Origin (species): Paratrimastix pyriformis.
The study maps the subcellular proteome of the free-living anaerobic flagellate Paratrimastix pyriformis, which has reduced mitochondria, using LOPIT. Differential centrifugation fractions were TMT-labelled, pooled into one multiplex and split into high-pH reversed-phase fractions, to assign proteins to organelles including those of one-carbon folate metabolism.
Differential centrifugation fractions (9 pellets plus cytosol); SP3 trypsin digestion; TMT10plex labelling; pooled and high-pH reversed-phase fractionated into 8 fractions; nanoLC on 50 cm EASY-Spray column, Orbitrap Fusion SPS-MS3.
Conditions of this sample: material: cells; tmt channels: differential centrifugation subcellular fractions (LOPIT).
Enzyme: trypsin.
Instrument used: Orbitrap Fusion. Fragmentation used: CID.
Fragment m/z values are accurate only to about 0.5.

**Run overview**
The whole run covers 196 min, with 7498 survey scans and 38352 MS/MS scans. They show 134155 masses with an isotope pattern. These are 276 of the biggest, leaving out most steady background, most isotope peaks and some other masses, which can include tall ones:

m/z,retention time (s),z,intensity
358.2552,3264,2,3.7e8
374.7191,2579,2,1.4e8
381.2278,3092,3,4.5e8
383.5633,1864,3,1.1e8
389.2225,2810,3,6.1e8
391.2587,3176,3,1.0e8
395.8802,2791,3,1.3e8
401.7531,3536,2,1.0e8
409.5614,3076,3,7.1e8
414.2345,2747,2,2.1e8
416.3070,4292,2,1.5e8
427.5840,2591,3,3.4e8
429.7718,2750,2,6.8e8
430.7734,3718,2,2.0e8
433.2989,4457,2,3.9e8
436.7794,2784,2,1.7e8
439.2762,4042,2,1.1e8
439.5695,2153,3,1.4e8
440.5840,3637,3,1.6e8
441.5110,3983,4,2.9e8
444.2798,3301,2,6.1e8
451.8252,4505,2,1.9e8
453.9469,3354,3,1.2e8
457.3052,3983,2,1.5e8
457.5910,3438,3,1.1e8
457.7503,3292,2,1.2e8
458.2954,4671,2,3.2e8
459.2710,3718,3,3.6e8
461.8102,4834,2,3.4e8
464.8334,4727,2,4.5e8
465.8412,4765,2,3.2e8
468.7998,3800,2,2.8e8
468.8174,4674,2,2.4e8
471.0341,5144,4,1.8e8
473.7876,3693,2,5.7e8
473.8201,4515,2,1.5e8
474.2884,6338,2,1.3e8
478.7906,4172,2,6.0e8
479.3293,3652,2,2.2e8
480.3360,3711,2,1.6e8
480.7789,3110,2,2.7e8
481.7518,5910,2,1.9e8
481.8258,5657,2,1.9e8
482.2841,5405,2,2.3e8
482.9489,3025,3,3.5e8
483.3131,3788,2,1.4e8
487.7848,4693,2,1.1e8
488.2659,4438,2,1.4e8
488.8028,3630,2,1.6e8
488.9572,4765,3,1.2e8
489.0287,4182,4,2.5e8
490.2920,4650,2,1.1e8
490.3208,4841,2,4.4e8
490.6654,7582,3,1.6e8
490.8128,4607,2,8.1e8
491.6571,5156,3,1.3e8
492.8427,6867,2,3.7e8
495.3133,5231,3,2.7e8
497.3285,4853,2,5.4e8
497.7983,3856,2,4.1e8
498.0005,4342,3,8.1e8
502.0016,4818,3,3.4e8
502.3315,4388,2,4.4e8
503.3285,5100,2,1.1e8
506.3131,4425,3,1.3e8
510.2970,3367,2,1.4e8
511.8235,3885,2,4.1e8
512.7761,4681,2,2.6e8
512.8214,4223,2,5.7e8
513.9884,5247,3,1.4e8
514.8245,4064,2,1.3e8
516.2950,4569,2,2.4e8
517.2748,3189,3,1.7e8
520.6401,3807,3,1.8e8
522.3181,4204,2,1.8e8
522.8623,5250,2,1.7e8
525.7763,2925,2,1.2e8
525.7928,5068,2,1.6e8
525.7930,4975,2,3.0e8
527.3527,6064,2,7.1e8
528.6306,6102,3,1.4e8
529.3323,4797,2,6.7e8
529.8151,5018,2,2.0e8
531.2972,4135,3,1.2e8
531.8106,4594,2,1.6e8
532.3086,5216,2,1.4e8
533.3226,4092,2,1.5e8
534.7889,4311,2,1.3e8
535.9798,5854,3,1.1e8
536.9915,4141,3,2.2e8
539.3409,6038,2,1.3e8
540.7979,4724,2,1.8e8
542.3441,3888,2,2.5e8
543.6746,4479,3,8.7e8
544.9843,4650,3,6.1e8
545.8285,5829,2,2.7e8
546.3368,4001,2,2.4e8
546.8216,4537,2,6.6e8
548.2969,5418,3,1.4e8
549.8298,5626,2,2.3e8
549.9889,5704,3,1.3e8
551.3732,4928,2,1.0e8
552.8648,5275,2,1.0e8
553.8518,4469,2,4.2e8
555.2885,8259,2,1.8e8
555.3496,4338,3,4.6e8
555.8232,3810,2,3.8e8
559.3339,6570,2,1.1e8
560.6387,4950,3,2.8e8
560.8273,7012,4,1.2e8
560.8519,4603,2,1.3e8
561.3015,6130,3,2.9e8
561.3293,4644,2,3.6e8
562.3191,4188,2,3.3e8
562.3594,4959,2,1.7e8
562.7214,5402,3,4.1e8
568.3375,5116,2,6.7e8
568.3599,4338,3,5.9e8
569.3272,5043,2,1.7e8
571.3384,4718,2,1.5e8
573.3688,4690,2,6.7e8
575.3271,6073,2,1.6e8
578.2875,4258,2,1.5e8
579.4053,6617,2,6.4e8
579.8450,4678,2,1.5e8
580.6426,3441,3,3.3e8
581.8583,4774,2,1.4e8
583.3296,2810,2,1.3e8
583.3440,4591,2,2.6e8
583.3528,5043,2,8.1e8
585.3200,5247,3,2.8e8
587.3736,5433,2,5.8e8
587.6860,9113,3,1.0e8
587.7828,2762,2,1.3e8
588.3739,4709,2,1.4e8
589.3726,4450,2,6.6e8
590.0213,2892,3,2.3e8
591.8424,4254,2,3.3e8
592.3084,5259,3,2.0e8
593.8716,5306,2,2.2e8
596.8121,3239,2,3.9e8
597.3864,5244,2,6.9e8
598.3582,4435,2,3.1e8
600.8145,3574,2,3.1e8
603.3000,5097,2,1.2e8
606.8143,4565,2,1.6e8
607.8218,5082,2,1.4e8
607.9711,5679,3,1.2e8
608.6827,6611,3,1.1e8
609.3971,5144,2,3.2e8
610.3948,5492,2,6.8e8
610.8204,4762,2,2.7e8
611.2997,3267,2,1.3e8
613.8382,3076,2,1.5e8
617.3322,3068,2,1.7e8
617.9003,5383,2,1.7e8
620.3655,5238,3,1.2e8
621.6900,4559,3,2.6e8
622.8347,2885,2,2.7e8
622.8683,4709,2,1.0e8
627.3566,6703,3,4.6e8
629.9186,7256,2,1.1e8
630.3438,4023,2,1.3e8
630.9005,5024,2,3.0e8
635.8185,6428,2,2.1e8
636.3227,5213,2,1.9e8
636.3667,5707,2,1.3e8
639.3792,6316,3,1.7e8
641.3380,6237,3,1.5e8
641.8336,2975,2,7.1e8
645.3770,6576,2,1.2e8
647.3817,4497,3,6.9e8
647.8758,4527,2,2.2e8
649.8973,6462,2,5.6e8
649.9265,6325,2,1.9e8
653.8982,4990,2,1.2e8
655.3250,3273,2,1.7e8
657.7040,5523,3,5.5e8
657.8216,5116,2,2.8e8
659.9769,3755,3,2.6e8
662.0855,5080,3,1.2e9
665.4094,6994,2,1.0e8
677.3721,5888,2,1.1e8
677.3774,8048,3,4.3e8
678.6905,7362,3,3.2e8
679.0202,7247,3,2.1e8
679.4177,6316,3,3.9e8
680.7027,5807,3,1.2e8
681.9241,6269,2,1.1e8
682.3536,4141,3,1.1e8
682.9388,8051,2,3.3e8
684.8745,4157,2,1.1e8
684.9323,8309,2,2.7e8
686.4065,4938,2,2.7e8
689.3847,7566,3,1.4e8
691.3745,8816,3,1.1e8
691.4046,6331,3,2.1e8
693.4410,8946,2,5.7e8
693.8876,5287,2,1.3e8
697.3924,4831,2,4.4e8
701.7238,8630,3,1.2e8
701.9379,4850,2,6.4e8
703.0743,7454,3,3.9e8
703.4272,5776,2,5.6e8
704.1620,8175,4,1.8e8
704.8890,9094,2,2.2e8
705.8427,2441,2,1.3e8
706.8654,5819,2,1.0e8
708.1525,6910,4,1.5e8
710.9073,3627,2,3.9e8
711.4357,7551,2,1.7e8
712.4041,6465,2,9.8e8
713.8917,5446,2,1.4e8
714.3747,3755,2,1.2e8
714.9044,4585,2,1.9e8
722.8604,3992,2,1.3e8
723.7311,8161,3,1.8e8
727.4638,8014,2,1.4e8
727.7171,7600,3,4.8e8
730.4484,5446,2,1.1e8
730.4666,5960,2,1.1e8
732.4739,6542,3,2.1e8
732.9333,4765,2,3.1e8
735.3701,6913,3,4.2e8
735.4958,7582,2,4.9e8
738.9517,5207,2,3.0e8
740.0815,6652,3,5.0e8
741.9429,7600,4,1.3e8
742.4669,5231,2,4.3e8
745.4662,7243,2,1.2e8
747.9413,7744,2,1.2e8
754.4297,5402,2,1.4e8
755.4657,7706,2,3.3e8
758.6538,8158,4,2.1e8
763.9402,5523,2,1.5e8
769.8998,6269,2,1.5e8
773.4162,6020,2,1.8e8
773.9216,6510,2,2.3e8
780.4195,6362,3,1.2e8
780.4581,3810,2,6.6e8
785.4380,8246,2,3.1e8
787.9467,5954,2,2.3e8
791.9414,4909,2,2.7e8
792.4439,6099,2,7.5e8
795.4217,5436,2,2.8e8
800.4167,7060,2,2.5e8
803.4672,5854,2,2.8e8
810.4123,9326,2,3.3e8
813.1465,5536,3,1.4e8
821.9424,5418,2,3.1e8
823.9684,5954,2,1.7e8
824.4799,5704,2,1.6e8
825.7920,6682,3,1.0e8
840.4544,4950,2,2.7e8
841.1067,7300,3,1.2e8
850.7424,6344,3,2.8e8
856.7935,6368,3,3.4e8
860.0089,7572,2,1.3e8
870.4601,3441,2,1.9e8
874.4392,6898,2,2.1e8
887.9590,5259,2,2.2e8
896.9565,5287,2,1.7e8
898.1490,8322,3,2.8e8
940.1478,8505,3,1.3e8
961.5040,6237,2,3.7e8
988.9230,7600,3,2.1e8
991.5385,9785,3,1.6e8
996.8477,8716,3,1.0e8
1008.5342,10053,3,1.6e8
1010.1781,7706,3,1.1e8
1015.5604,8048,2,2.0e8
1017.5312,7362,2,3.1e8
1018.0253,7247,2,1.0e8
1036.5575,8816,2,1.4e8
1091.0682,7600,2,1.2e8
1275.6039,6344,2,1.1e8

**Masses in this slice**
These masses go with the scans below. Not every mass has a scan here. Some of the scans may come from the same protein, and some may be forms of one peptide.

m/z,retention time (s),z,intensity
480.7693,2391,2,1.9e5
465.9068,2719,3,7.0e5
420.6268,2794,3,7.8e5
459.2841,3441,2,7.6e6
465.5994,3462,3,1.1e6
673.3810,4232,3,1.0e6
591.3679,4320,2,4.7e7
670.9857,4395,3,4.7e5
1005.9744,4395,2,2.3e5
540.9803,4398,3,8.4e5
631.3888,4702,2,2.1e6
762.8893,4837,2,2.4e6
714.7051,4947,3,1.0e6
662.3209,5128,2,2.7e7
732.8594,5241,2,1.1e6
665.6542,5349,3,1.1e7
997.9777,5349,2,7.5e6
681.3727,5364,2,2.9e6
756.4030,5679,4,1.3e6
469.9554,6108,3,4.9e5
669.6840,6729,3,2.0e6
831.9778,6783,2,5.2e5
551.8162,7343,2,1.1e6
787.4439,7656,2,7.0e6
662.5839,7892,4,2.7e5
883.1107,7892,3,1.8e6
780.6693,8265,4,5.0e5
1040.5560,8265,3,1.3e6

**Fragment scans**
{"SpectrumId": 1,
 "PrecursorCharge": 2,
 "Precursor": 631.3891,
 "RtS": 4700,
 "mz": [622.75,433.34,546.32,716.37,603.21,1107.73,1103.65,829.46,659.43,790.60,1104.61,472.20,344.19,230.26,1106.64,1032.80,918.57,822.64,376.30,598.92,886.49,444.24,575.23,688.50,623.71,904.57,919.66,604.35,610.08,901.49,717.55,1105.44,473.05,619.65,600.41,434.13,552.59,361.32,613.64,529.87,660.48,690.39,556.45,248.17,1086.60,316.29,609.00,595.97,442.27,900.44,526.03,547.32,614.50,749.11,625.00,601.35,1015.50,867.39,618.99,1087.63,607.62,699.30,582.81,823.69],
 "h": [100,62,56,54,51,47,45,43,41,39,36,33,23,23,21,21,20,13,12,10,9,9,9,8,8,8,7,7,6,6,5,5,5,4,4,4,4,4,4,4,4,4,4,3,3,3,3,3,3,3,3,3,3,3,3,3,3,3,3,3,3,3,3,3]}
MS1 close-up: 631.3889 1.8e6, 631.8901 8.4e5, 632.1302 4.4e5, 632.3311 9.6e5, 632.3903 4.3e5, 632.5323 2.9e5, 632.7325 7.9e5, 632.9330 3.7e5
Leading candidate: [TMT6plex]-NQMIIGK[TMT6plex]
Certainty: 0.99
Annotation: 316.29 (a1), 344.19 (b1), 376.30 (y1), 433.34 (y2), 444.24 (a2), 472.20 (b2), 473.05 (b2 isotope), 546.32 (y3), 547.32 (y3 isotope), 575.23 (a3), 603.21 (b3), 604.35 (b3 isotope), 622.75 (precursor-H2O^2+), 659.43 (y4), 660.48 (y4 isotope), 699.30 (b4-NH3), 716.37 (b4), 717.55 (b4 isotope), 790.60 (y5), 829.46 (b5), 886.49 (b6), 901.49 (y6-NH3), 918.57 (y6), 919.66 (y6 isotope)

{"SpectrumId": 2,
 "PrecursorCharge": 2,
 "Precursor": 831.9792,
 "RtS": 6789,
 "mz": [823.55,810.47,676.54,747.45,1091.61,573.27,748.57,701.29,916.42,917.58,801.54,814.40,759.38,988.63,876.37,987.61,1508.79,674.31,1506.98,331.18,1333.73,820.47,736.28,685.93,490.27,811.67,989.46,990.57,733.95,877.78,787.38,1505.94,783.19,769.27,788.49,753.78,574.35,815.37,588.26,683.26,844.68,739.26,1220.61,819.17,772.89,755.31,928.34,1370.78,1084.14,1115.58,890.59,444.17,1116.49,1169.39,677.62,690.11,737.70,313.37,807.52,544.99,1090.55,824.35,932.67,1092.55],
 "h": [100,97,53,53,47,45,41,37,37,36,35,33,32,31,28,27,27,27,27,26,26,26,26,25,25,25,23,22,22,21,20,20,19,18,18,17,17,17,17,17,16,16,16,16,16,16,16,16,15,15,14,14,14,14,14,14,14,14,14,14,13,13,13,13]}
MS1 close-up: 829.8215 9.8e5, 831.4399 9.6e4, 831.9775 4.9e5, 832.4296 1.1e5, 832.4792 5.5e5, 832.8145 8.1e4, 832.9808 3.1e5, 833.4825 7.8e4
Leading candidate: [TMT6plex]-TLETLEAWNK[TMT6plex]
Certainty: 0.99
Annotation: 331.18 (b1), 444.17 (b2), 490.27 (y2), 573.27 (b3), 574.35 (b3 isotope), 674.31 (b4), 676.54 (y3), 677.62 (y3 isotope), 747.45 (y4), 787.38 (b5), 876.37 (y5), 916.42 (b6), 987.61 (b7), 1090.55 (y7)

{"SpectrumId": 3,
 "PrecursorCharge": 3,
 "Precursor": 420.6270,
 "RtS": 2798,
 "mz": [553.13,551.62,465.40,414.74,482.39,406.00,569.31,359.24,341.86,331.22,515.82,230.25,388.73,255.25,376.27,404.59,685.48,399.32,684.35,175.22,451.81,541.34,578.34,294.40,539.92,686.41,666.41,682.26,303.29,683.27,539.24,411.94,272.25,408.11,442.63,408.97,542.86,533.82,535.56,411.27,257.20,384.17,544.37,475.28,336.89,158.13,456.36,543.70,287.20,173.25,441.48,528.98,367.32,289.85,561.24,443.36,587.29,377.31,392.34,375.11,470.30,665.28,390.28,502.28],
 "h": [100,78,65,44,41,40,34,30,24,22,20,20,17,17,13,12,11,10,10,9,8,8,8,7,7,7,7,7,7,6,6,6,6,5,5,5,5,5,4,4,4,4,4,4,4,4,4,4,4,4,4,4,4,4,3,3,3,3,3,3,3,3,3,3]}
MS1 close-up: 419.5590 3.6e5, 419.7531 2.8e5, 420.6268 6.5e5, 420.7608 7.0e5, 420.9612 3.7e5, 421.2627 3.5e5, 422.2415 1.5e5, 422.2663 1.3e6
Leading candidate: none found

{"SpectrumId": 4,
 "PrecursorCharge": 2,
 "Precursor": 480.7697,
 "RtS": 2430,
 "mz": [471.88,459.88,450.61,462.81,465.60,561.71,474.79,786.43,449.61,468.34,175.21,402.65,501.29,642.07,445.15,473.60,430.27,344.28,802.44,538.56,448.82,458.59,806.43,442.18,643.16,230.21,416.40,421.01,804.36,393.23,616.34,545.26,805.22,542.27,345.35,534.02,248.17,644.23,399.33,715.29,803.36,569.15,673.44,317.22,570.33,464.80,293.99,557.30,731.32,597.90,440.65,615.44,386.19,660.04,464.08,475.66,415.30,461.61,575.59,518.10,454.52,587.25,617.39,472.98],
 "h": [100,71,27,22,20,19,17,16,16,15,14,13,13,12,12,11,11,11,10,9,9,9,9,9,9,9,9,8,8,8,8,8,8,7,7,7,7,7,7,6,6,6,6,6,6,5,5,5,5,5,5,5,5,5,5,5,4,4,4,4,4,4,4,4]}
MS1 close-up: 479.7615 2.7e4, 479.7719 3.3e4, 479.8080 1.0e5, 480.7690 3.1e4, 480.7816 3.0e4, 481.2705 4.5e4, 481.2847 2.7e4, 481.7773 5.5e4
Leading candidate: [TMT6plex]-DAEVAAR
Certainty: 0.50
Annotation: 175.21 (y1), 416.40 (y4 or b2), 471.88 (precursor-H2O^2+), 715.29 (b5), 786.43 (b6)

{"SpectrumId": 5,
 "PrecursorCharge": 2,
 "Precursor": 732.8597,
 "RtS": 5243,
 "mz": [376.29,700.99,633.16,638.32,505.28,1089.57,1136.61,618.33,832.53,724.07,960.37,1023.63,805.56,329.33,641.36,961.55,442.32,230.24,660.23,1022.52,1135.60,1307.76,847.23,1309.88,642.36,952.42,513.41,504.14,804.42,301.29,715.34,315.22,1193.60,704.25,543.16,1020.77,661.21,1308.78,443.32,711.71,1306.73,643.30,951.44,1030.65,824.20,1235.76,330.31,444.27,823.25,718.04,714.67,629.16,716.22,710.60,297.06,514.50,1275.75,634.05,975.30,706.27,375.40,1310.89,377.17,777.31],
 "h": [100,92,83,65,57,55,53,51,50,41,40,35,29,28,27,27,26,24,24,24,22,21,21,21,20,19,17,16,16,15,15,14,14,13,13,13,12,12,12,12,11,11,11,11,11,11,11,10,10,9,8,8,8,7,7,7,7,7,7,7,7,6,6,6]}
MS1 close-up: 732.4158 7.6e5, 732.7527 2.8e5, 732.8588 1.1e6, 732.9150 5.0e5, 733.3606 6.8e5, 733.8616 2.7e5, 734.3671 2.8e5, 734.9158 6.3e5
Leading candidate: [Acetyl]-M[Oxidation]EGQEVDLEK[TMT6plex]
Certainty: 0.99
Annotation: 376.29 (y1), 377.17 (y1 isotope), 504.14 (b4), 505.28 (y2), 618.33 (y3), 633.16 (b5), 634.05 (b5 isotope), 638.32 (y9^2+), 704.25 (a6), 715.34 (y4-H2O or b6-NH3), 724.07 (precursor-H2O^2+), 832.53 (y5), 847.23 (b7), 960.37 (b8), 961.55 (y6), 1089.57 (y7), 1275.75 (y9)

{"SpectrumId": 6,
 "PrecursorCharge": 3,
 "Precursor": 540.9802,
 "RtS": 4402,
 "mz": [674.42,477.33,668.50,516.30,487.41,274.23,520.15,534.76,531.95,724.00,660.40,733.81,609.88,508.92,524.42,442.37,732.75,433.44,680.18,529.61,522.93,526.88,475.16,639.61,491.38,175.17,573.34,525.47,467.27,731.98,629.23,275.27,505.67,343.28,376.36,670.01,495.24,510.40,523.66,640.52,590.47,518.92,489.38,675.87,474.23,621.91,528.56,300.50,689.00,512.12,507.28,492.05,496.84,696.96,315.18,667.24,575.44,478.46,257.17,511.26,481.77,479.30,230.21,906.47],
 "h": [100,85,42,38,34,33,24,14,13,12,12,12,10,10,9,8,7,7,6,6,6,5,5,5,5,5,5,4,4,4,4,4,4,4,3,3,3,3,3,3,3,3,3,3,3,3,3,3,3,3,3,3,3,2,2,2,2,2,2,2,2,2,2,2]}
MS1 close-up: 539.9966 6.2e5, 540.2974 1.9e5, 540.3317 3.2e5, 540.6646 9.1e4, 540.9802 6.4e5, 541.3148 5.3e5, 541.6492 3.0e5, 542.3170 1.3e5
Leading candidate: [TMT6plex]-LVPEAPRPEEVR
Certainty: 0.85
Annotation: 175.17 (y1), 274.23 (y2), 343.28 (b1), 442.37 (b2), 477.33 (y8^2+), 590.47 (y10^2+), 609.88 (b9^2+), 629.23 (y5), 668.50 (b4), 674.42 (b10^2+), 724.00 (b11^2+)

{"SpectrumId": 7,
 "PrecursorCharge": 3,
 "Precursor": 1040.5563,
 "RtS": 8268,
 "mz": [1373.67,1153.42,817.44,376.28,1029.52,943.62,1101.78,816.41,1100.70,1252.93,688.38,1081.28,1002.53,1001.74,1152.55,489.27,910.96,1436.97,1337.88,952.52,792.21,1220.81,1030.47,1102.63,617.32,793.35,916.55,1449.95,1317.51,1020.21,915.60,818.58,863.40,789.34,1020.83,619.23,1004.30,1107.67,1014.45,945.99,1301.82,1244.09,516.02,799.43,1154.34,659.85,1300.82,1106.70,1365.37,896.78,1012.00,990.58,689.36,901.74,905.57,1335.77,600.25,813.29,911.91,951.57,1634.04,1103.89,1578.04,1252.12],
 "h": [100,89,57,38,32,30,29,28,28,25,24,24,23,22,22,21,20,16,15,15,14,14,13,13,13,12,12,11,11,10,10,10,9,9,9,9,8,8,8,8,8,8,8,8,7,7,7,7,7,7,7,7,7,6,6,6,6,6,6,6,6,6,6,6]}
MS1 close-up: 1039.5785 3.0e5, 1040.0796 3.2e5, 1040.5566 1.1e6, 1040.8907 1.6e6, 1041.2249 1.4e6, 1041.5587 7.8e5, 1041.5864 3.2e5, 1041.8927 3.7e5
Leading candidate: [TMT6plex]-SAQYIADQLDNQGWTVANVQAQIK[TMT6plex]
Certainty: 0.99
Annotation: 376.28 (y1), 489.27 (y2), 617.32 (y3), 688.38 (y4), 689.36 (y4 isotope), 789.34 (b12^2+), 792.21 (b5), 799.43 (y5-NH3), 816.41 (y5), 817.44 (b13^2+), 863.40 (b6), 915.60 (y6), 1029.52 (y7), 1030.47 (y7 isotope), 1100.70 (y8), 1152.55 (b19^2+), 1252.12 (b21^2+), 1300.82 (y10), 1317.51 (b10-NH3)

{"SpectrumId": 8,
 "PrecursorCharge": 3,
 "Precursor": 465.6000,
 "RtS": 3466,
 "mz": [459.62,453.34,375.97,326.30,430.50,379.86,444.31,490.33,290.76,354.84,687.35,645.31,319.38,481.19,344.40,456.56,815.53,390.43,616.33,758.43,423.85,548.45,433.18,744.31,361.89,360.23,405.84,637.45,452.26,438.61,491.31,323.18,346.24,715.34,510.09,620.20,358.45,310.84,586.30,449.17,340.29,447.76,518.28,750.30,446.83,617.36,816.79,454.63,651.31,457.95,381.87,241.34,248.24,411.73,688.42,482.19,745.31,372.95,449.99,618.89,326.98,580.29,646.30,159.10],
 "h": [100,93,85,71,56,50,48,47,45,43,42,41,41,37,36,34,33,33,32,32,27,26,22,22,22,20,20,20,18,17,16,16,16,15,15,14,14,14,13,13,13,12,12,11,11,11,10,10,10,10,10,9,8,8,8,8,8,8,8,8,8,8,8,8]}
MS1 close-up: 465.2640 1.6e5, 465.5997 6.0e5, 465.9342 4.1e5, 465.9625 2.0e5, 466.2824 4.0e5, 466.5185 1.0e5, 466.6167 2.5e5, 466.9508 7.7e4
Leading candidate: [TMT6plex]-NHVAVWVQGR
Certainty: 0.99
Annotation: 159.10 (immonium W), 241.34 (b2^2+), 290.76 (b3^2+), 323.18 (y5^2+), 326.30 (b4^2+), 344.40 (b1), 360.23 (y3), 372.95 (y6^2+), 375.97 (b5^2+), 453.34 (a2), 457.95 (y8^2+), 481.19 (b2), 482.19 (b2 isotope), 518.28 (b7^2+), 580.29 (b3), 645.31 (y5), 646.30 (y5 isotope), 651.31 (b4), 744.31 (y6), 745.31 (y6 isotope), 750.30 (b5), 815.53 (y7)

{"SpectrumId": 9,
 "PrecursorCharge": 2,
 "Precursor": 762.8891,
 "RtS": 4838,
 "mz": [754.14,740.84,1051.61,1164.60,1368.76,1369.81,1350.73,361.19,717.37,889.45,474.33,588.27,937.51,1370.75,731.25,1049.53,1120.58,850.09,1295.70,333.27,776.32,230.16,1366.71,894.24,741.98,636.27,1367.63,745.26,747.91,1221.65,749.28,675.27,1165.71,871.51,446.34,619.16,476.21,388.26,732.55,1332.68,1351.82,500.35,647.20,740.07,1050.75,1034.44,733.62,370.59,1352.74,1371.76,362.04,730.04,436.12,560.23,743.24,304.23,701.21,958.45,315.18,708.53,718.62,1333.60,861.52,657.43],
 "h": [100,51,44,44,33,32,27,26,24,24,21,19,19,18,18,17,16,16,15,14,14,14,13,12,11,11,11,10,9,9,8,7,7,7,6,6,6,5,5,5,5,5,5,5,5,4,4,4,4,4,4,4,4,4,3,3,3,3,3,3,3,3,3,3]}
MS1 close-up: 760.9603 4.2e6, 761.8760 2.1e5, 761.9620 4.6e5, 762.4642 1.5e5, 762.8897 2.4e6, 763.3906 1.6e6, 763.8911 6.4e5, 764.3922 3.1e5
Leading candidate: [TMT6plex]-MLNSTLC[Carbamidomethyl]ATER
Certainty: 0.99
Annotation: 304.23 (y2), 333.27 (a1), 361.19 (b1), 362.04 (b1 isotope), 388.26 (y3-NH3), 446.34 (a2), 474.33 (b2), 476.21 (y4), 560.23 (a3), 588.27 (b3), 619.16 (y5-NH3), 636.27 (y5), 657.43 (b4-H2O), 675.27 (b4), 731.25 (y6-H2O), 749.28 (y6), 754.14 (precursor-H2O^2+), 776.32 (b5), 861.52 (a6), 871.51 (b6-H2O), 889.45 (b6), 937.51 (y8), 1034.44 (y9-NH3), 1049.53 (b7), 1051.61 (y9), 1120.58 (b8), 1164.60 (y10), 1165.71 (y10 isotope), 1221.65 (b9), 1332.68 (b10-H2O), 1350.73 (b10), 1351.82 (b10 isotope)

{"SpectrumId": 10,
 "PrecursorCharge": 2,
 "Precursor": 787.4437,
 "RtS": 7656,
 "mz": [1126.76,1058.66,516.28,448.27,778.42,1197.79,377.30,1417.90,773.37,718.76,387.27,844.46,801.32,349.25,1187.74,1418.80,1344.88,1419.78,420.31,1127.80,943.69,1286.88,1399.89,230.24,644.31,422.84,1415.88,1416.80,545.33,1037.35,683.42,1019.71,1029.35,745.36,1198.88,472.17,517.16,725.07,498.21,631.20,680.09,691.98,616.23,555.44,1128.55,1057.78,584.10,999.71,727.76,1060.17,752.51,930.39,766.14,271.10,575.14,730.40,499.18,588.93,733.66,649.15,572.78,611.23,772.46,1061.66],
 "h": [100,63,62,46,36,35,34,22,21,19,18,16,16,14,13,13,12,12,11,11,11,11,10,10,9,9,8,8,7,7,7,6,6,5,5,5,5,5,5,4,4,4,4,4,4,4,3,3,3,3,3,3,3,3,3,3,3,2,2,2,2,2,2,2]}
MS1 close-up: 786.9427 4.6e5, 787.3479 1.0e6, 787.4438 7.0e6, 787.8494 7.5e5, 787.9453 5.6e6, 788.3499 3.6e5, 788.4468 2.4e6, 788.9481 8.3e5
Leading candidate: [TMT6plex]-FAPVEAVDEVIR
Certainty: 0.99
Annotation: 271.10 (y2-NH3), 349.25 (a1), 377.30 (b1), 387.27 (y3), 420.31 (a2), 448.27 (b2), 516.28 (y4), 517.16 (y4 isotope), 545.33 (b3), 644.31 (b4), 730.40 (y6), 745.36 (a5), 773.37 (b5), 778.42 (precursor-H2O^2+), 801.32 (y7), 844.46 (b6), 943.69 (b7), 1058.66 (b8), 1126.76 (y10), 1127.80 (y10 isotope), 1187.74 (b9), 1197.79 (y11), 1198.88 (y11 isotope), 1286.88 (b10), 1399.89 (b11)

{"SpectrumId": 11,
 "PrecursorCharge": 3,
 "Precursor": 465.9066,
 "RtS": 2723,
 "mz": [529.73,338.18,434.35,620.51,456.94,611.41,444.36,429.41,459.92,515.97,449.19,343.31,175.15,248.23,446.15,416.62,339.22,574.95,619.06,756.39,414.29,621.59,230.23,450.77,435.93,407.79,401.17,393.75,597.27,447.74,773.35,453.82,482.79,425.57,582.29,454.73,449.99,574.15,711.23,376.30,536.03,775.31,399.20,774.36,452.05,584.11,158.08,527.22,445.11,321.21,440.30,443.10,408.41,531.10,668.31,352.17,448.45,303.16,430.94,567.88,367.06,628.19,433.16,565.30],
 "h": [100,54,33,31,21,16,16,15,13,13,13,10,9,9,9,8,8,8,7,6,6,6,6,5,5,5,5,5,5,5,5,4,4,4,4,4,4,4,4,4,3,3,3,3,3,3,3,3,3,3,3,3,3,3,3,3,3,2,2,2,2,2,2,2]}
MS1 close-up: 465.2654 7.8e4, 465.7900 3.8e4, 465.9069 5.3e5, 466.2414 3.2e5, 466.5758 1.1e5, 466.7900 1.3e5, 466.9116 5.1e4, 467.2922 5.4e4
Leading candidate: [TMT6plex]-IADREDEYR
Certainty: 0.85
Annotation: 158.08 (y1-NH3), 175.15 (y1), 321.21 (y2-NH3), 338.18 (y2), 343.31 (b1), 407.79 (b5^2+), 414.29 (b2), 434.35 (y6^2+), 449.19 (y3-H2O), 459.92 (precursor-H2O^3+), 527.22 (y8^2+), 529.73 (b7^2+), 582.29 (y4), 611.41 (b8^2+), 711.23 (y5)

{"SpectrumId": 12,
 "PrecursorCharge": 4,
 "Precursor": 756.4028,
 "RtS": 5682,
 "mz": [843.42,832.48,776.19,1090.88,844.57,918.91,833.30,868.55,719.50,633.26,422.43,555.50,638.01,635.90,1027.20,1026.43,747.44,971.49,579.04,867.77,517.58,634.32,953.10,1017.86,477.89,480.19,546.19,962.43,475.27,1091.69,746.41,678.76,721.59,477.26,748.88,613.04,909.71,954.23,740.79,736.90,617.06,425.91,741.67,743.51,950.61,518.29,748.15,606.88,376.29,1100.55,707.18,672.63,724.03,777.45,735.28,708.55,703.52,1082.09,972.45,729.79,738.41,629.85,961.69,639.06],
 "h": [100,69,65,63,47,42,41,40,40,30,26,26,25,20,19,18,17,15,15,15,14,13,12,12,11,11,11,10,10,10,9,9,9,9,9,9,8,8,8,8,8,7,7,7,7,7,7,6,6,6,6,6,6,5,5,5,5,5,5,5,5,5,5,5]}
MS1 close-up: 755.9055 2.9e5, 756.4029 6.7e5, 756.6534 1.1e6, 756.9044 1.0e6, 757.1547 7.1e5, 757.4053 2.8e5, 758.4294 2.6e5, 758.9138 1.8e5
Leading candidate: [TMT6plex]-VTGEGEDK[TMT6plex]YLIATSEQPISAYHR
Certainty: 0.99
Annotation: 422.43 (y7^2+), 475.27 (y3), 546.19 (y4), 633.26 (y5), 634.32 (y5 isotope), 635.90 (y11-H2O^2+), 638.01 (b8^2+), 719.50 (b9^2+), 736.90 (y13^2+), 746.41 (y6), 776.19 (b10^2+), 832.48 (b11^2+), 843.42 (y7), 844.57 (y7 isotope), 867.77 (b12^2+), 909.71 (b13-H2O^2+), 918.91 (b13^2+), 953.10 (b14-H2O^2+), 962.43 (b14^2+), 971.49 (y8), 972.45 (y8 isotope), 1026.43 (b15^2+), 1090.88 (b16^2+), 1100.55 (y9)

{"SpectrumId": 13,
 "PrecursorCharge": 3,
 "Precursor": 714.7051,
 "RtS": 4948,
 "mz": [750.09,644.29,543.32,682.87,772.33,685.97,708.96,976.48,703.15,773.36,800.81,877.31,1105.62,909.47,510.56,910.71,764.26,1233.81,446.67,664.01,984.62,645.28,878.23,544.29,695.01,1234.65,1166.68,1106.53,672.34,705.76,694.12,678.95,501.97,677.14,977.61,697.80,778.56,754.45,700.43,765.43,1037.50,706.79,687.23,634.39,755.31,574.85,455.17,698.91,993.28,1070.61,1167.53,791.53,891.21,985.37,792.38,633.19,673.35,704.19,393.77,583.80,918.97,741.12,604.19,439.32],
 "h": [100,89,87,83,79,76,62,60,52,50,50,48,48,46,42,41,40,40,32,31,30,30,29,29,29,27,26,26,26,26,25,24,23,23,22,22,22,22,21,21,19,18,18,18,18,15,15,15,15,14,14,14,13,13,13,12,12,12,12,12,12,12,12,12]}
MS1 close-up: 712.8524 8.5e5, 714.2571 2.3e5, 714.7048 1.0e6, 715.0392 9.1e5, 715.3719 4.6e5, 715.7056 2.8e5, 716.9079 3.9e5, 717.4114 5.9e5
Leading candidate: [TMT6plex]-TIC[Carbamidomethyl]C[Carbamidomethyl]LVEQHQTPTGIR
Certainty: 0.99
Annotation: 455.17 (y8^2+), 543.32 (y5), 544.29 (y5 isotope), 583.80 (y10^2+), 604.19 (b3), 633.19 (y11^2+), 644.29 (y6), 645.28 (y6 isotope), 685.97 (b9^2+), 708.96 (precursor-H2O^3+), 750.09 (b10^2+), 754.45 (y7-H2O), 764.26 (b4), 765.43 (b4 isotope), 772.33 (y7), 773.36 (y7 isotope), 791.53 (b11-H2O^2+), 800.81 (b11^2+), 877.31 (b5), 878.23 (b5 isotope), 909.47 (y8), 918.97 (b14-H2O^2+), 976.48 (b6), 977.61 (b6 isotope), 984.62 (b15^2+), 1037.50 (y9), 1105.62 (b7), 1106.53 (b7 isotope), 1166.68 (y10), 1167.53 (y10 isotope)

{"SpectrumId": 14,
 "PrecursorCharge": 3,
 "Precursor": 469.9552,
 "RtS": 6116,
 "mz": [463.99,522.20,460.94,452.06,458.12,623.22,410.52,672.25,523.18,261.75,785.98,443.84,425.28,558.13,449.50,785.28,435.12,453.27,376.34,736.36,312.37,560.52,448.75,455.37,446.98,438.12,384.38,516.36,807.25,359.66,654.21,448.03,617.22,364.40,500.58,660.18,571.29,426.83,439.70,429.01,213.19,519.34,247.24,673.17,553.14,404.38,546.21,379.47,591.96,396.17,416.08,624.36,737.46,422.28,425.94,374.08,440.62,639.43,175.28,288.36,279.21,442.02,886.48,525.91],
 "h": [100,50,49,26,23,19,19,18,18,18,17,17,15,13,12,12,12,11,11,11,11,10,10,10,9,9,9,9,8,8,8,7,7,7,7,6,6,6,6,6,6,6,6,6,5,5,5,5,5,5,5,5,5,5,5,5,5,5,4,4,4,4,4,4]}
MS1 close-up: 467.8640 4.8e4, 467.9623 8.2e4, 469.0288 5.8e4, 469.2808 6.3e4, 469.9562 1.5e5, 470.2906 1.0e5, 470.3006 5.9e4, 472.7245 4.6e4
Leading candidate: [TMT6plex]-LDLTLTPHLR
Certainty: 0.99
Annotation: 261.75 (y4^2+), 312.37 (y5^2+), 384.38 (b5-H2O^2+), 425.28 (y3), 443.84 (b6^2+), 458.12 (b2), 463.99 (precursor-H2O^3+), 522.20 (y4), 523.18 (y4 isotope), 571.29 (b3), 617.22 (b9^2+), 623.22 (y5), 624.36 (y5 isotope), 672.25 (b4), 673.17 (b4 isotope), 736.36 (y6), 737.46 (y6 isotope), 785.28 (b5), 886.48 (b6)

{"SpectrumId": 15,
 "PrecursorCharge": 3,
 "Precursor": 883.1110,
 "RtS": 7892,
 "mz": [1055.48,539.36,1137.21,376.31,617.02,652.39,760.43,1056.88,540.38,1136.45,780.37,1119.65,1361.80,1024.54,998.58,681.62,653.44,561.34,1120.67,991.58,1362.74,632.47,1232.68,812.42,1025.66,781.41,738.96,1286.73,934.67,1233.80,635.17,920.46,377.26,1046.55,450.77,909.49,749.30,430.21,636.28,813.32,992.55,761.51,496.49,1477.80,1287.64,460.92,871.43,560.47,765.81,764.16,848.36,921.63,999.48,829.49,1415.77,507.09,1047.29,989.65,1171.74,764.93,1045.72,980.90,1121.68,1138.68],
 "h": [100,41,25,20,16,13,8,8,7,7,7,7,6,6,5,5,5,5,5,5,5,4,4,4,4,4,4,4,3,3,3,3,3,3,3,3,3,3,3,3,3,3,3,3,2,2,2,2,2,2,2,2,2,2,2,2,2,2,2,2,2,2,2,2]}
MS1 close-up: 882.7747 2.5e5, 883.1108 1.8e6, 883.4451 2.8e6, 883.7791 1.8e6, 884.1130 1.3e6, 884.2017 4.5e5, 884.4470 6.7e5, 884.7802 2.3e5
Leading candidate: [TMT6plex]-SIMAQC[Carbamidomethyl]AQLEDFDEQLYK[TMT6plex]
Certainty: 0.99
Annotation: 376.31 (y1), 377.26 (y1 isotope), 430.21 (b2), 539.36 (y2), 540.38 (y2 isotope), 561.34 (b3), 617.02 (b9^2+), 632.47 (b4), 652.39 (y3), 653.44 (y3 isotope), 738.96 (b11^2+), 760.43 (b5), 761.51 (b5 isotope), 812.42 (b12^2+), 909.49 (y5), 920.46 (b6), 921.63 (b6 isotope), 991.58 (b7), 992.55 (b7 isotope), 998.58 (b15^2+), 1024.54 (y6), 1025.66 (y6 isotope), 1055.48 (b16^2+), 1119.65 (b8), 1120.67 (b8 isotope), 1171.74 (y7), 1232.68 (b9), 1233.80 (b9 isotope), 1286.73 (y8), 1287.64 (y8 isotope), 1361.80 (b10), 1362.74 (b10 isotope), 1415.77 (y9)

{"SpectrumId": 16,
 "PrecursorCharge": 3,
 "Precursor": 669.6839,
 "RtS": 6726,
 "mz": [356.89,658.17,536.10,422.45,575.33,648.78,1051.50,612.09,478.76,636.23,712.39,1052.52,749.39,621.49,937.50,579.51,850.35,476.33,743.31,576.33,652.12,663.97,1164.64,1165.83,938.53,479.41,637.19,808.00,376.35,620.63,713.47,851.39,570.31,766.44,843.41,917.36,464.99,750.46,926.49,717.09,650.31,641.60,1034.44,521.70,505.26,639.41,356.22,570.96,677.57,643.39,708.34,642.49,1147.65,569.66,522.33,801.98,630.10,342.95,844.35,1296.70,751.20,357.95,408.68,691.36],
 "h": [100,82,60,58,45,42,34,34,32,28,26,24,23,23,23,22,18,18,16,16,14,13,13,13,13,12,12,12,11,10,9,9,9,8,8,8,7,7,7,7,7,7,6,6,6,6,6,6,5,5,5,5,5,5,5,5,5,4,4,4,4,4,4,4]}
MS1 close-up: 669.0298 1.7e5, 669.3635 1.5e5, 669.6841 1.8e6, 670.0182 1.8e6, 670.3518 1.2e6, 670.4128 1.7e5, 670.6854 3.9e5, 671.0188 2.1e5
Against scan 9, the neutral mass is about 482.27 Da heavier. Recurring here: scan 9's y5, y6, y8, y9 and y10. Shifted by that mass: that scan's b1 to 843.41 (b5 here).
Leading candidate: [TMT6plex]-VFVHMLNSTLC[Carbamidomethyl]ATER
Certainty: 0.99
Annotation: 356.89 (b4^2+), 422.45 (b5^2+), 476.33 (y4 or b2), 478.76 (b6^2+), 536.10 (b7^2+), 570.31 (b8-H2O^2+), 575.33 (b3), 576.33 (b3 isotope), 579.51 (b8^2+), 630.10 (b9^2+), 636.23 (y5), 637.19 (y5 isotope), 639.41 (y11-H2O^2+), 648.78 (y11^2+), 663.97 (precursor-H2O^3+), 677.57 (b10-H2O^2+), 712.39 (b4), 713.47 (b4 isotope), 717.09 (y12^2+), 749.39 (y6), 750.46 (y6 isotope), 766.44 (y13^2+ or b11^2+), 801.98 (b12^2+), 843.41 (b5), 844.35 (b5 isotope), 850.35 (y7), 851.39 (y7 isotope), 917.36 (b14^2+), 937.50 (y8), 1034.44 (y9-NH3), 1051.50 (y9), 1052.52 (y9 isotope), 1147.65 (y10-NH3), 1164.64 (y10)

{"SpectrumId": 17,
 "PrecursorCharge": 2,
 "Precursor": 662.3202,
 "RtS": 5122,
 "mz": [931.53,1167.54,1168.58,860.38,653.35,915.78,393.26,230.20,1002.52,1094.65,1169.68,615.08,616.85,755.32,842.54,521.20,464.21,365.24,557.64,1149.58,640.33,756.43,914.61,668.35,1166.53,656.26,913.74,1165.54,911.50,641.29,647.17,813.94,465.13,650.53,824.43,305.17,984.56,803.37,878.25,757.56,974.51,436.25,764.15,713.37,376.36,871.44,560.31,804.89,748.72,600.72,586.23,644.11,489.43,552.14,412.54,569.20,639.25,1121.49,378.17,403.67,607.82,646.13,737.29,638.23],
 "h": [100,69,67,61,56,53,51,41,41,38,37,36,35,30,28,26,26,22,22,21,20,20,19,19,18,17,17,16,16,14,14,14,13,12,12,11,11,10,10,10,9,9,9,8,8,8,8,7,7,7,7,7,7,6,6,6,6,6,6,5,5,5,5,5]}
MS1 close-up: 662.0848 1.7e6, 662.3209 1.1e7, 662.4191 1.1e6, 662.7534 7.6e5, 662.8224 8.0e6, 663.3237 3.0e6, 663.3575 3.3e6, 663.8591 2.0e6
Leading candidate: [TMT6plex]-YAGFSSC[Carbamidomethyl]FR
Certainty: 0.99
Annotation: 305.17 (y2-NH3), 365.24 (a1), 393.26 (b1), 436.25 (a2), 464.21 (b2), 521.20 (b3), 552.14 (y4-NH3), 569.20 (y4), 638.23 (y5-H2O), 639.25 (y5-NH3), 653.35 (precursor-H2O^2+), 656.26 (y5), 668.35 (b4), 737.29 (b5-H2O), 755.32 (b5), 803.37 (y6), 824.43 (b6-H2O), 842.54 (b6), 860.38 (y7), 931.53 (y8), 974.51 (a7), 984.56 (b7-H2O), 1002.52 (b7), 1121.49 (a8), 1149.58 (b8)

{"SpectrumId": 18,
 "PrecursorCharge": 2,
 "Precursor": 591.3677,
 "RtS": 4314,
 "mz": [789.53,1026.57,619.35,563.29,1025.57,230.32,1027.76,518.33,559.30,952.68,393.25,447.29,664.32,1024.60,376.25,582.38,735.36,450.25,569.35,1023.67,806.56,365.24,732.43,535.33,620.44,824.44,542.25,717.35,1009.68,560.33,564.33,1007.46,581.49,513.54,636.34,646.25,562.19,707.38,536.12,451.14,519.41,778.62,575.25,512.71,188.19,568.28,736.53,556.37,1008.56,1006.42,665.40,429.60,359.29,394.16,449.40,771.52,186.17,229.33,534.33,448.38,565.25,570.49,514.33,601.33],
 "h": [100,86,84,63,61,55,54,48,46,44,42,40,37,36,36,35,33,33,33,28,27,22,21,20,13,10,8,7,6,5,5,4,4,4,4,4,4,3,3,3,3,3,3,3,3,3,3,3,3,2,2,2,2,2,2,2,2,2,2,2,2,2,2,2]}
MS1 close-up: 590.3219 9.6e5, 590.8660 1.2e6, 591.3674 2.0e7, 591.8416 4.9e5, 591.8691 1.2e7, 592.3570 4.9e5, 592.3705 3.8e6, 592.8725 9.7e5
Leading candidate: [TMT6plex]-YGLTAAK[TMT6plex]
Certainty: 0.99
Annotation: 359.29 (y1-NH3), 365.24 (a1), 376.25 (y1), 393.25 (b1), 394.16 (b1 isotope), 447.29 (y2), 448.38 (y2 isotope), 450.25 (b2), 451.14 (b2 isotope), 518.33 (y3), 519.41 (y3 isotope), 535.33 (a3), 563.29 (b3), 564.33 (b3 isotope), 582.38 (precursor-H2O^2+), 601.33 (y4-H2O), 619.35 (y4), 620.44 (y4 isotope), 636.34 (a4), 664.32 (b4), 665.40 (b4 isotope), 707.38 (a5), 717.35 (b5-H2O), 732.43 (y5), 735.36 (b5), 736.53 (b5 isotope), 771.52 (y6-H2O), 789.53 (y6), 806.56 (b6)

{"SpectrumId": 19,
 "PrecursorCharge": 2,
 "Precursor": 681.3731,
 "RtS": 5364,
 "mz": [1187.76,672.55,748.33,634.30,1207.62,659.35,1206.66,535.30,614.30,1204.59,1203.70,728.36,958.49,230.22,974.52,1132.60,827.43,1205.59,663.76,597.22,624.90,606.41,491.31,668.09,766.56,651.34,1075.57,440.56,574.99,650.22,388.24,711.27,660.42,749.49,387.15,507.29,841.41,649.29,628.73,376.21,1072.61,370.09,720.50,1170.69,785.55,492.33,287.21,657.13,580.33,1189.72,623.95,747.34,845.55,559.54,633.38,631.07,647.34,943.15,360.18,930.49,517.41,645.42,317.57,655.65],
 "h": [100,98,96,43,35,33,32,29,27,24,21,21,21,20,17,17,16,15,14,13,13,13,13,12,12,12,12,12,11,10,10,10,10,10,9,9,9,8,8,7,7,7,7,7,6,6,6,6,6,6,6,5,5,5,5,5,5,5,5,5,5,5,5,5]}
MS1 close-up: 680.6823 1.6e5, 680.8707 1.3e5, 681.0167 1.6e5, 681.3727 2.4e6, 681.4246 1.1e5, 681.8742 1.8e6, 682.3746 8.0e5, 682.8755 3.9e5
Leading candidate: [TMT6plex]-GTFVNPLNDR
Certainty: 0.99
Annotation: 287.21 (b1), 360.18 (a2), 370.09 (b2-H2O), 387.15 (y3-NH3), 388.24 (b2), 507.29 (a3), 535.30 (b3), 597.22 (y5-NH3), 606.41 (a4), 614.30 (y5), 634.30 (b4), 672.55 (precursor-H2O^2+), 711.27 (y6-NH3), 720.50 (a5), 728.36 (y6), 748.33 (b5), 749.49 (b5 isotope), 827.43 (y7), 845.55 (b6), 930.49 (a7), 958.49 (b7), 974.52 (y8), 1072.61 (b8), 1075.57 (y9), 1170.69 (b9-NH3), 1187.76 (b9)

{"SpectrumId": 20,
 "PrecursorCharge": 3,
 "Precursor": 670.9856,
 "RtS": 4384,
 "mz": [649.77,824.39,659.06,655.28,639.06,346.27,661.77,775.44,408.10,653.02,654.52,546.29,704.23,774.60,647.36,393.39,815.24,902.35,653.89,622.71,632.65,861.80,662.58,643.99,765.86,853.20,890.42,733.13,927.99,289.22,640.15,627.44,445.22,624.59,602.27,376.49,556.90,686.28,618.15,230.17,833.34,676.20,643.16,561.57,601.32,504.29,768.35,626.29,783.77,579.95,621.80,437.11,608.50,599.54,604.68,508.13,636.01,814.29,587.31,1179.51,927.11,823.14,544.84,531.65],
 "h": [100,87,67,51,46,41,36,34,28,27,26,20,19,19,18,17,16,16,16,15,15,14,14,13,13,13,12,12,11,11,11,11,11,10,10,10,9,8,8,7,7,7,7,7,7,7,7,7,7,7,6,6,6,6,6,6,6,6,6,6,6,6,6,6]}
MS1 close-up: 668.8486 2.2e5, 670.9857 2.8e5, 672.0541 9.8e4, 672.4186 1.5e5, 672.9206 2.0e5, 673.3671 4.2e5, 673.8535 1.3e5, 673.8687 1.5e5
Leading candidate: [TMT6plex]-M[Oxidation]LDAVDC[Carbamidomethyl]EQGTTVGGGR
Certainty: 0.99
Annotation: 289.22 (y3), 346.27 (y4), 445.22 (y5), 546.29 (y6), 587.31 (b3-H2O), 647.36 (y7), 654.52 (b9^2+), 704.23 (y14^2+ or y8), 775.44 (b5), 783.77 (b12^2+), 824.39 (b13-H2O^2+), 833.34 (b13^2+), 861.80 (b14^2+), 890.42 (b6 or b15^2+), 1179.51 (b8)

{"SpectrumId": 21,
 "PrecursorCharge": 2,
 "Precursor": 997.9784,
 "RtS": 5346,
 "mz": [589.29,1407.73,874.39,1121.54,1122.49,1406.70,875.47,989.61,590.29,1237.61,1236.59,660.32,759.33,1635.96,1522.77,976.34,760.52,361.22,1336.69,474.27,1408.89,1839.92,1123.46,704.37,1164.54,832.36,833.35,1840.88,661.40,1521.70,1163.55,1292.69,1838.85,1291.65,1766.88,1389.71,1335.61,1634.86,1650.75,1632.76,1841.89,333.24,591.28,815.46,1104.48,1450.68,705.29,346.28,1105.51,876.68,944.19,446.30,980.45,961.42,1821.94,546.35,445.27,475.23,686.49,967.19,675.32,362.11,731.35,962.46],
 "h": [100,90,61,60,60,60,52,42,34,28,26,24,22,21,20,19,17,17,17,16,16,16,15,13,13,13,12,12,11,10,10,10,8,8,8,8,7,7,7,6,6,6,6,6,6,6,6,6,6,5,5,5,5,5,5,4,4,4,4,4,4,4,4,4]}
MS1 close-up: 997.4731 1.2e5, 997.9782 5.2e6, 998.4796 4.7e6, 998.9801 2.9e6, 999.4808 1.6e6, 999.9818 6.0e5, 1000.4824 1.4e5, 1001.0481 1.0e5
Relative to scan 20, the neutral mass is about 15.99 Da lighter. The peaks in common include that scan's y4, y5 and y6. Shifted by that mass: scan 20's b5 to 759.33, b8 to 1163.55.
Leading candidate: [TMT6plex]-MLDAVDC[Carbamidomethyl]EQGTTVGGGR
Certainty: 0.99
Annotation: 333.24 (a1), 346.28 (y4), 361.22 (b1), 362.11 (b1 isotope), 445.27 (y5), 446.30 (a2), 474.27 (b2), 475.23 (b2 isotope), 546.35 (y6), 589.29 (b3), 590.29 (b3 isotope), 660.32 (b4), 661.40 (b4 isotope), 686.49 (y8-H2O), 704.37 (y8), 705.29 (y8 isotope), 731.35 (a5), 759.33 (b5), 815.46 (y9-NH3), 832.36 (y9), 874.39 (b6), 961.42 (y10), 1104.48 (y11-NH3), 1121.54 (y11), 1163.55 (b8), 1236.59 (y12), 1291.65 (b9), 1335.61 (y13), 1389.71 (y14-NH3), 1406.70 (y14), 1521.70 (y15), 1522.77 (a12), 1632.76 (b13-NH3), 1634.86 (y16)

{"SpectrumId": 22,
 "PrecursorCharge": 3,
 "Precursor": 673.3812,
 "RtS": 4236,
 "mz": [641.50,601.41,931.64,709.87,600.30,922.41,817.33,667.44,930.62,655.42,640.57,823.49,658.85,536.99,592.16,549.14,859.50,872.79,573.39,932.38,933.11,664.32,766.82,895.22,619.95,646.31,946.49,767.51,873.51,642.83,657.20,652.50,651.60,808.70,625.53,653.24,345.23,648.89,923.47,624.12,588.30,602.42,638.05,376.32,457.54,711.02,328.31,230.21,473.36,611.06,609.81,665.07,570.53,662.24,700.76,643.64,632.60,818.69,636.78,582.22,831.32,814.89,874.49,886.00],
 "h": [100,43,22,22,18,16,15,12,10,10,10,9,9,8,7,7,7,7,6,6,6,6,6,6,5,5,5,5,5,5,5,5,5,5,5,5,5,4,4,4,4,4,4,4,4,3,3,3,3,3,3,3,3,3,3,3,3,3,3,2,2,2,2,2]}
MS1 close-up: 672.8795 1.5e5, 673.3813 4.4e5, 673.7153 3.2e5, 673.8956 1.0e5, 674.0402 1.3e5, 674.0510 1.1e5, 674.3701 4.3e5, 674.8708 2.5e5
Leading candidate: [TMT6plex]-ATVSNDEK[TMT6plex]DNLVVR
Certainty: 0.99
Annotation: 473.36 (a3), 536.99 (y7^2+), 588.30 (b4), 600.30 (y5), 601.41 (y8^2+), 658.85 (y9^2+), 667.44 (precursor-H2O^3+), 709.87 (b9^2+), 817.33 (b6), 823.49 (b11^2+), 859.50 (y13^2+), 922.41 (b13^2+), 946.49 (b7)

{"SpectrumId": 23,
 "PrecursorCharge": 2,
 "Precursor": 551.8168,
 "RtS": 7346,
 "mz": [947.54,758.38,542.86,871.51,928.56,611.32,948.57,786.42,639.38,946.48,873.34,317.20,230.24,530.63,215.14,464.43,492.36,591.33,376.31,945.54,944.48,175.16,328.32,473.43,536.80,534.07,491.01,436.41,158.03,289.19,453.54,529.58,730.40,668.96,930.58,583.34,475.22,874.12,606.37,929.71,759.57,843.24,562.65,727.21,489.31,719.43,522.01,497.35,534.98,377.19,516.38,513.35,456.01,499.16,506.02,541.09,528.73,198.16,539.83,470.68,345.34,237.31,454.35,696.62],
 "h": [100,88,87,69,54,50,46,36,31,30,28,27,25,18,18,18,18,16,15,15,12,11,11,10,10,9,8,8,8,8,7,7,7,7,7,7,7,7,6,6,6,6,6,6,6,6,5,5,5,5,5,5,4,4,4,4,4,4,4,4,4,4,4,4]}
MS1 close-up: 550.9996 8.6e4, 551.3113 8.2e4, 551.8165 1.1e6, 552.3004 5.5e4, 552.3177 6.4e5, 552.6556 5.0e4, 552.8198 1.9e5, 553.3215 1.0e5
Leading candidate: [TMT6plex]-SFFFLGR
Certainty: 0.99
Annotation: 158.03 (y1-NH3), 175.16 (y1), 215.14 (y2-NH3), 289.19 (a1), 317.20 (b1), 345.34 (y3), 436.41 (a2), 464.43 (b2), 475.22 (y4-NH3), 492.36 (y4), 542.86 (precursor-H2O^2+), 583.34 (a3), 611.32 (b3), 639.38 (y5), 730.40 (a4), 758.38 (b4), 759.57 (b4 isotope), 786.42 (y6), 871.51 (b5), 928.56 (b6), 929.71 (b6 isotope)

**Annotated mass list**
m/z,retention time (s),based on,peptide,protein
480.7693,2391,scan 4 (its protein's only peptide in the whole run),[TMT6plex]-DAEVAAR (only a guess),"Uncharacterized protein (A0ABQ8UD80), if the peptide is right (rests on one peptide)"
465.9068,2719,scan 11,[TMT6plex]-IADREDEYR,Smad nuclear-interacting protein 1 (A0ABQ8UBJ4)
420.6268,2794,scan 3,unassigned,-
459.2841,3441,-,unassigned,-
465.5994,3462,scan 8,[TMT6plex]-NHVAVWVQGR,Guanine deaminase (A0ABQ8U5Z1)
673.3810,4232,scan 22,[TMT6plex]-ATVSNDEK[TMT6plex]DNLVVR,serine--tRNA ligase (A0ABQ8UAB9)
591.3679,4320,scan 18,[TMT6plex]-YGLTAAK[TMT6plex],serine--tRNA ligase (A0ABQ8UAB9)
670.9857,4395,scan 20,[TMT6plex]-M[Oxidation]LDAVDC[Carbamidomethyl]EQGTTVGGGR,serine--tRNA ligase (A0ABQ8UAB9)
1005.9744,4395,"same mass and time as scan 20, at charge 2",[TMT6plex]-M[Oxidation]LDAVDC[Carbamidomethyl]EQGTTVGGGR,serine--tRNA ligase (A0ABQ8UAB9)
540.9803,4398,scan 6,[TMT6plex]-LVPEAPRPEEVR,F-box domain-containing protein (A0ABQ8UIL6)
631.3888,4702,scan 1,[TMT6plex]-NQMIIGK[TMT6plex],alkaline phosphatase (A0ABQ8UGM5)
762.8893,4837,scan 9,[TMT6plex]-MLNSTLC[Carbamidomethyl]ATER,serine--tRNA ligase (A0ABQ8UAB9)
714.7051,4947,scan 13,[TMT6plex]-TIC[Carbamidomethyl]C[Carbamidomethyl]LVEQHQTPTGIR,serine--tRNA ligase (A0ABQ8UAB9)
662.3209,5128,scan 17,[TMT6plex]-YAGFSSC[Carbamidomethyl]FR,serine--tRNA ligase (A0ABQ8UAB9)
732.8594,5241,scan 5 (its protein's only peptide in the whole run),[Acetyl]-M[Oxidation]EGQEVDLEK[TMT6plex],Enhancer of rudimentary family protein (A0ABQ8ULH1) (rests on one peptide)
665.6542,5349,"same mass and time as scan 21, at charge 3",[TMT6plex]-MLDAVDC[Carbamidomethyl]EQGTTVGGGR,serine--tRNA ligase (A0ABQ8UAB9)
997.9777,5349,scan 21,[TMT6plex]-MLDAVDC[Carbamidomethyl]EQGTTVGGGR,serine--tRNA ligase (A0ABQ8UAB9)
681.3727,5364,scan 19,[TMT6plex]-GTFVNPLNDR,Guanine deaminase (A0ABQ8U5Z1)
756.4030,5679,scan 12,[TMT6plex]-VTGEGEDK[TMT6plex]YLIATSEQPISAYHR,serine--tRNA ligase (A0ABQ8UAB9)
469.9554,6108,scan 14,[TMT6plex]-LDLTLTPHLR,F-box domain-containing protein (A0ABQ8UIL6)
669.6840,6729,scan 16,[TMT6plex]-VFVHMLNSTLC[Carbamidomethyl]ATER,serine--tRNA ligase (A0ABQ8UAB9)
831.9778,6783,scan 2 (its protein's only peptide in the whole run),[TMT6plex]-TLETLEAWNK[TMT6plex],Uncharacterized protein (A0ABQ8UPX5) (rests on one peptide)
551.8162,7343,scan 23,[TMT6plex]-SFFFLGR,Smad nuclear-interacting protein 1 (A0ABQ8UBJ4)
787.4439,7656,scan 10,[TMT6plex]-FAPVEAVDEVIR,serine--tRNA ligase (A0ABQ8UAB9)
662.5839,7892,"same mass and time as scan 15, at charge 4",[TMT6plex]-SIMAQC[Carbamidomethyl]AQLEDFDEQLYK[TMT6plex],serine--tRNA ligase (A0ABQ8UAB9)
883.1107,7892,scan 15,[TMT6plex]-SIMAQC[Carbamidomethyl]AQLEDFDEQLYK[TMT6plex],serine--tRNA ligase (A0ABQ8UAB9)
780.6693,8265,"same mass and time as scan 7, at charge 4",[TMT6plex]-SAQYIADQLDNQGWTVANVQAQIK[TMT6plex],alkaline phosphatase (A0ABQ8UGM5)
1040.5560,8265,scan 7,[TMT6plex]-SAQYIADQLDNQGWTVANVQAQIK[TMT6plex],alkaline phosphatase (A0ABQ8UGM5)

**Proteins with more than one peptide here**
- Scans 1 and 7: 2 peptides of alkaline phosphatase (PAPYR_6924, A0ABQ8UGM5). These scans cover residues 377-400 and 538-544 of its 635 residues.
- Scans 6 and 14: 2 peptides of F-box domain-containing protein (PAPYR_8058, A0ABQ8UIL6). These scans cover residues 640-651 and 1794-1803 of its 2027 residues.
- Scans 8 and 19: 2 peptides of Guanine deaminase (PAPYR_11697, A0ABQ8U5Z1). These scans cover residues 6-15 and 471-480 of its 492 residues.
- Scans 9, 10, 12, 13, 15, 16, 17, 18, 20, 21 and 22: 10 peptides of serine--tRNA ligase (PAPYR_8621, A0ABQ8UAB9). These scans cover residues 48-59, 141-154, 177-193, 233-273, 286-294, 401-407 and 412-442 of its 519 residues.
- Scans 11 and 23: 2 peptides of Smad nuclear-interacting protein 1 (PAPYR_8050, A0ABQ8UBJ4). These scans cover residues 112-120 and 294-300 of its 382 residues.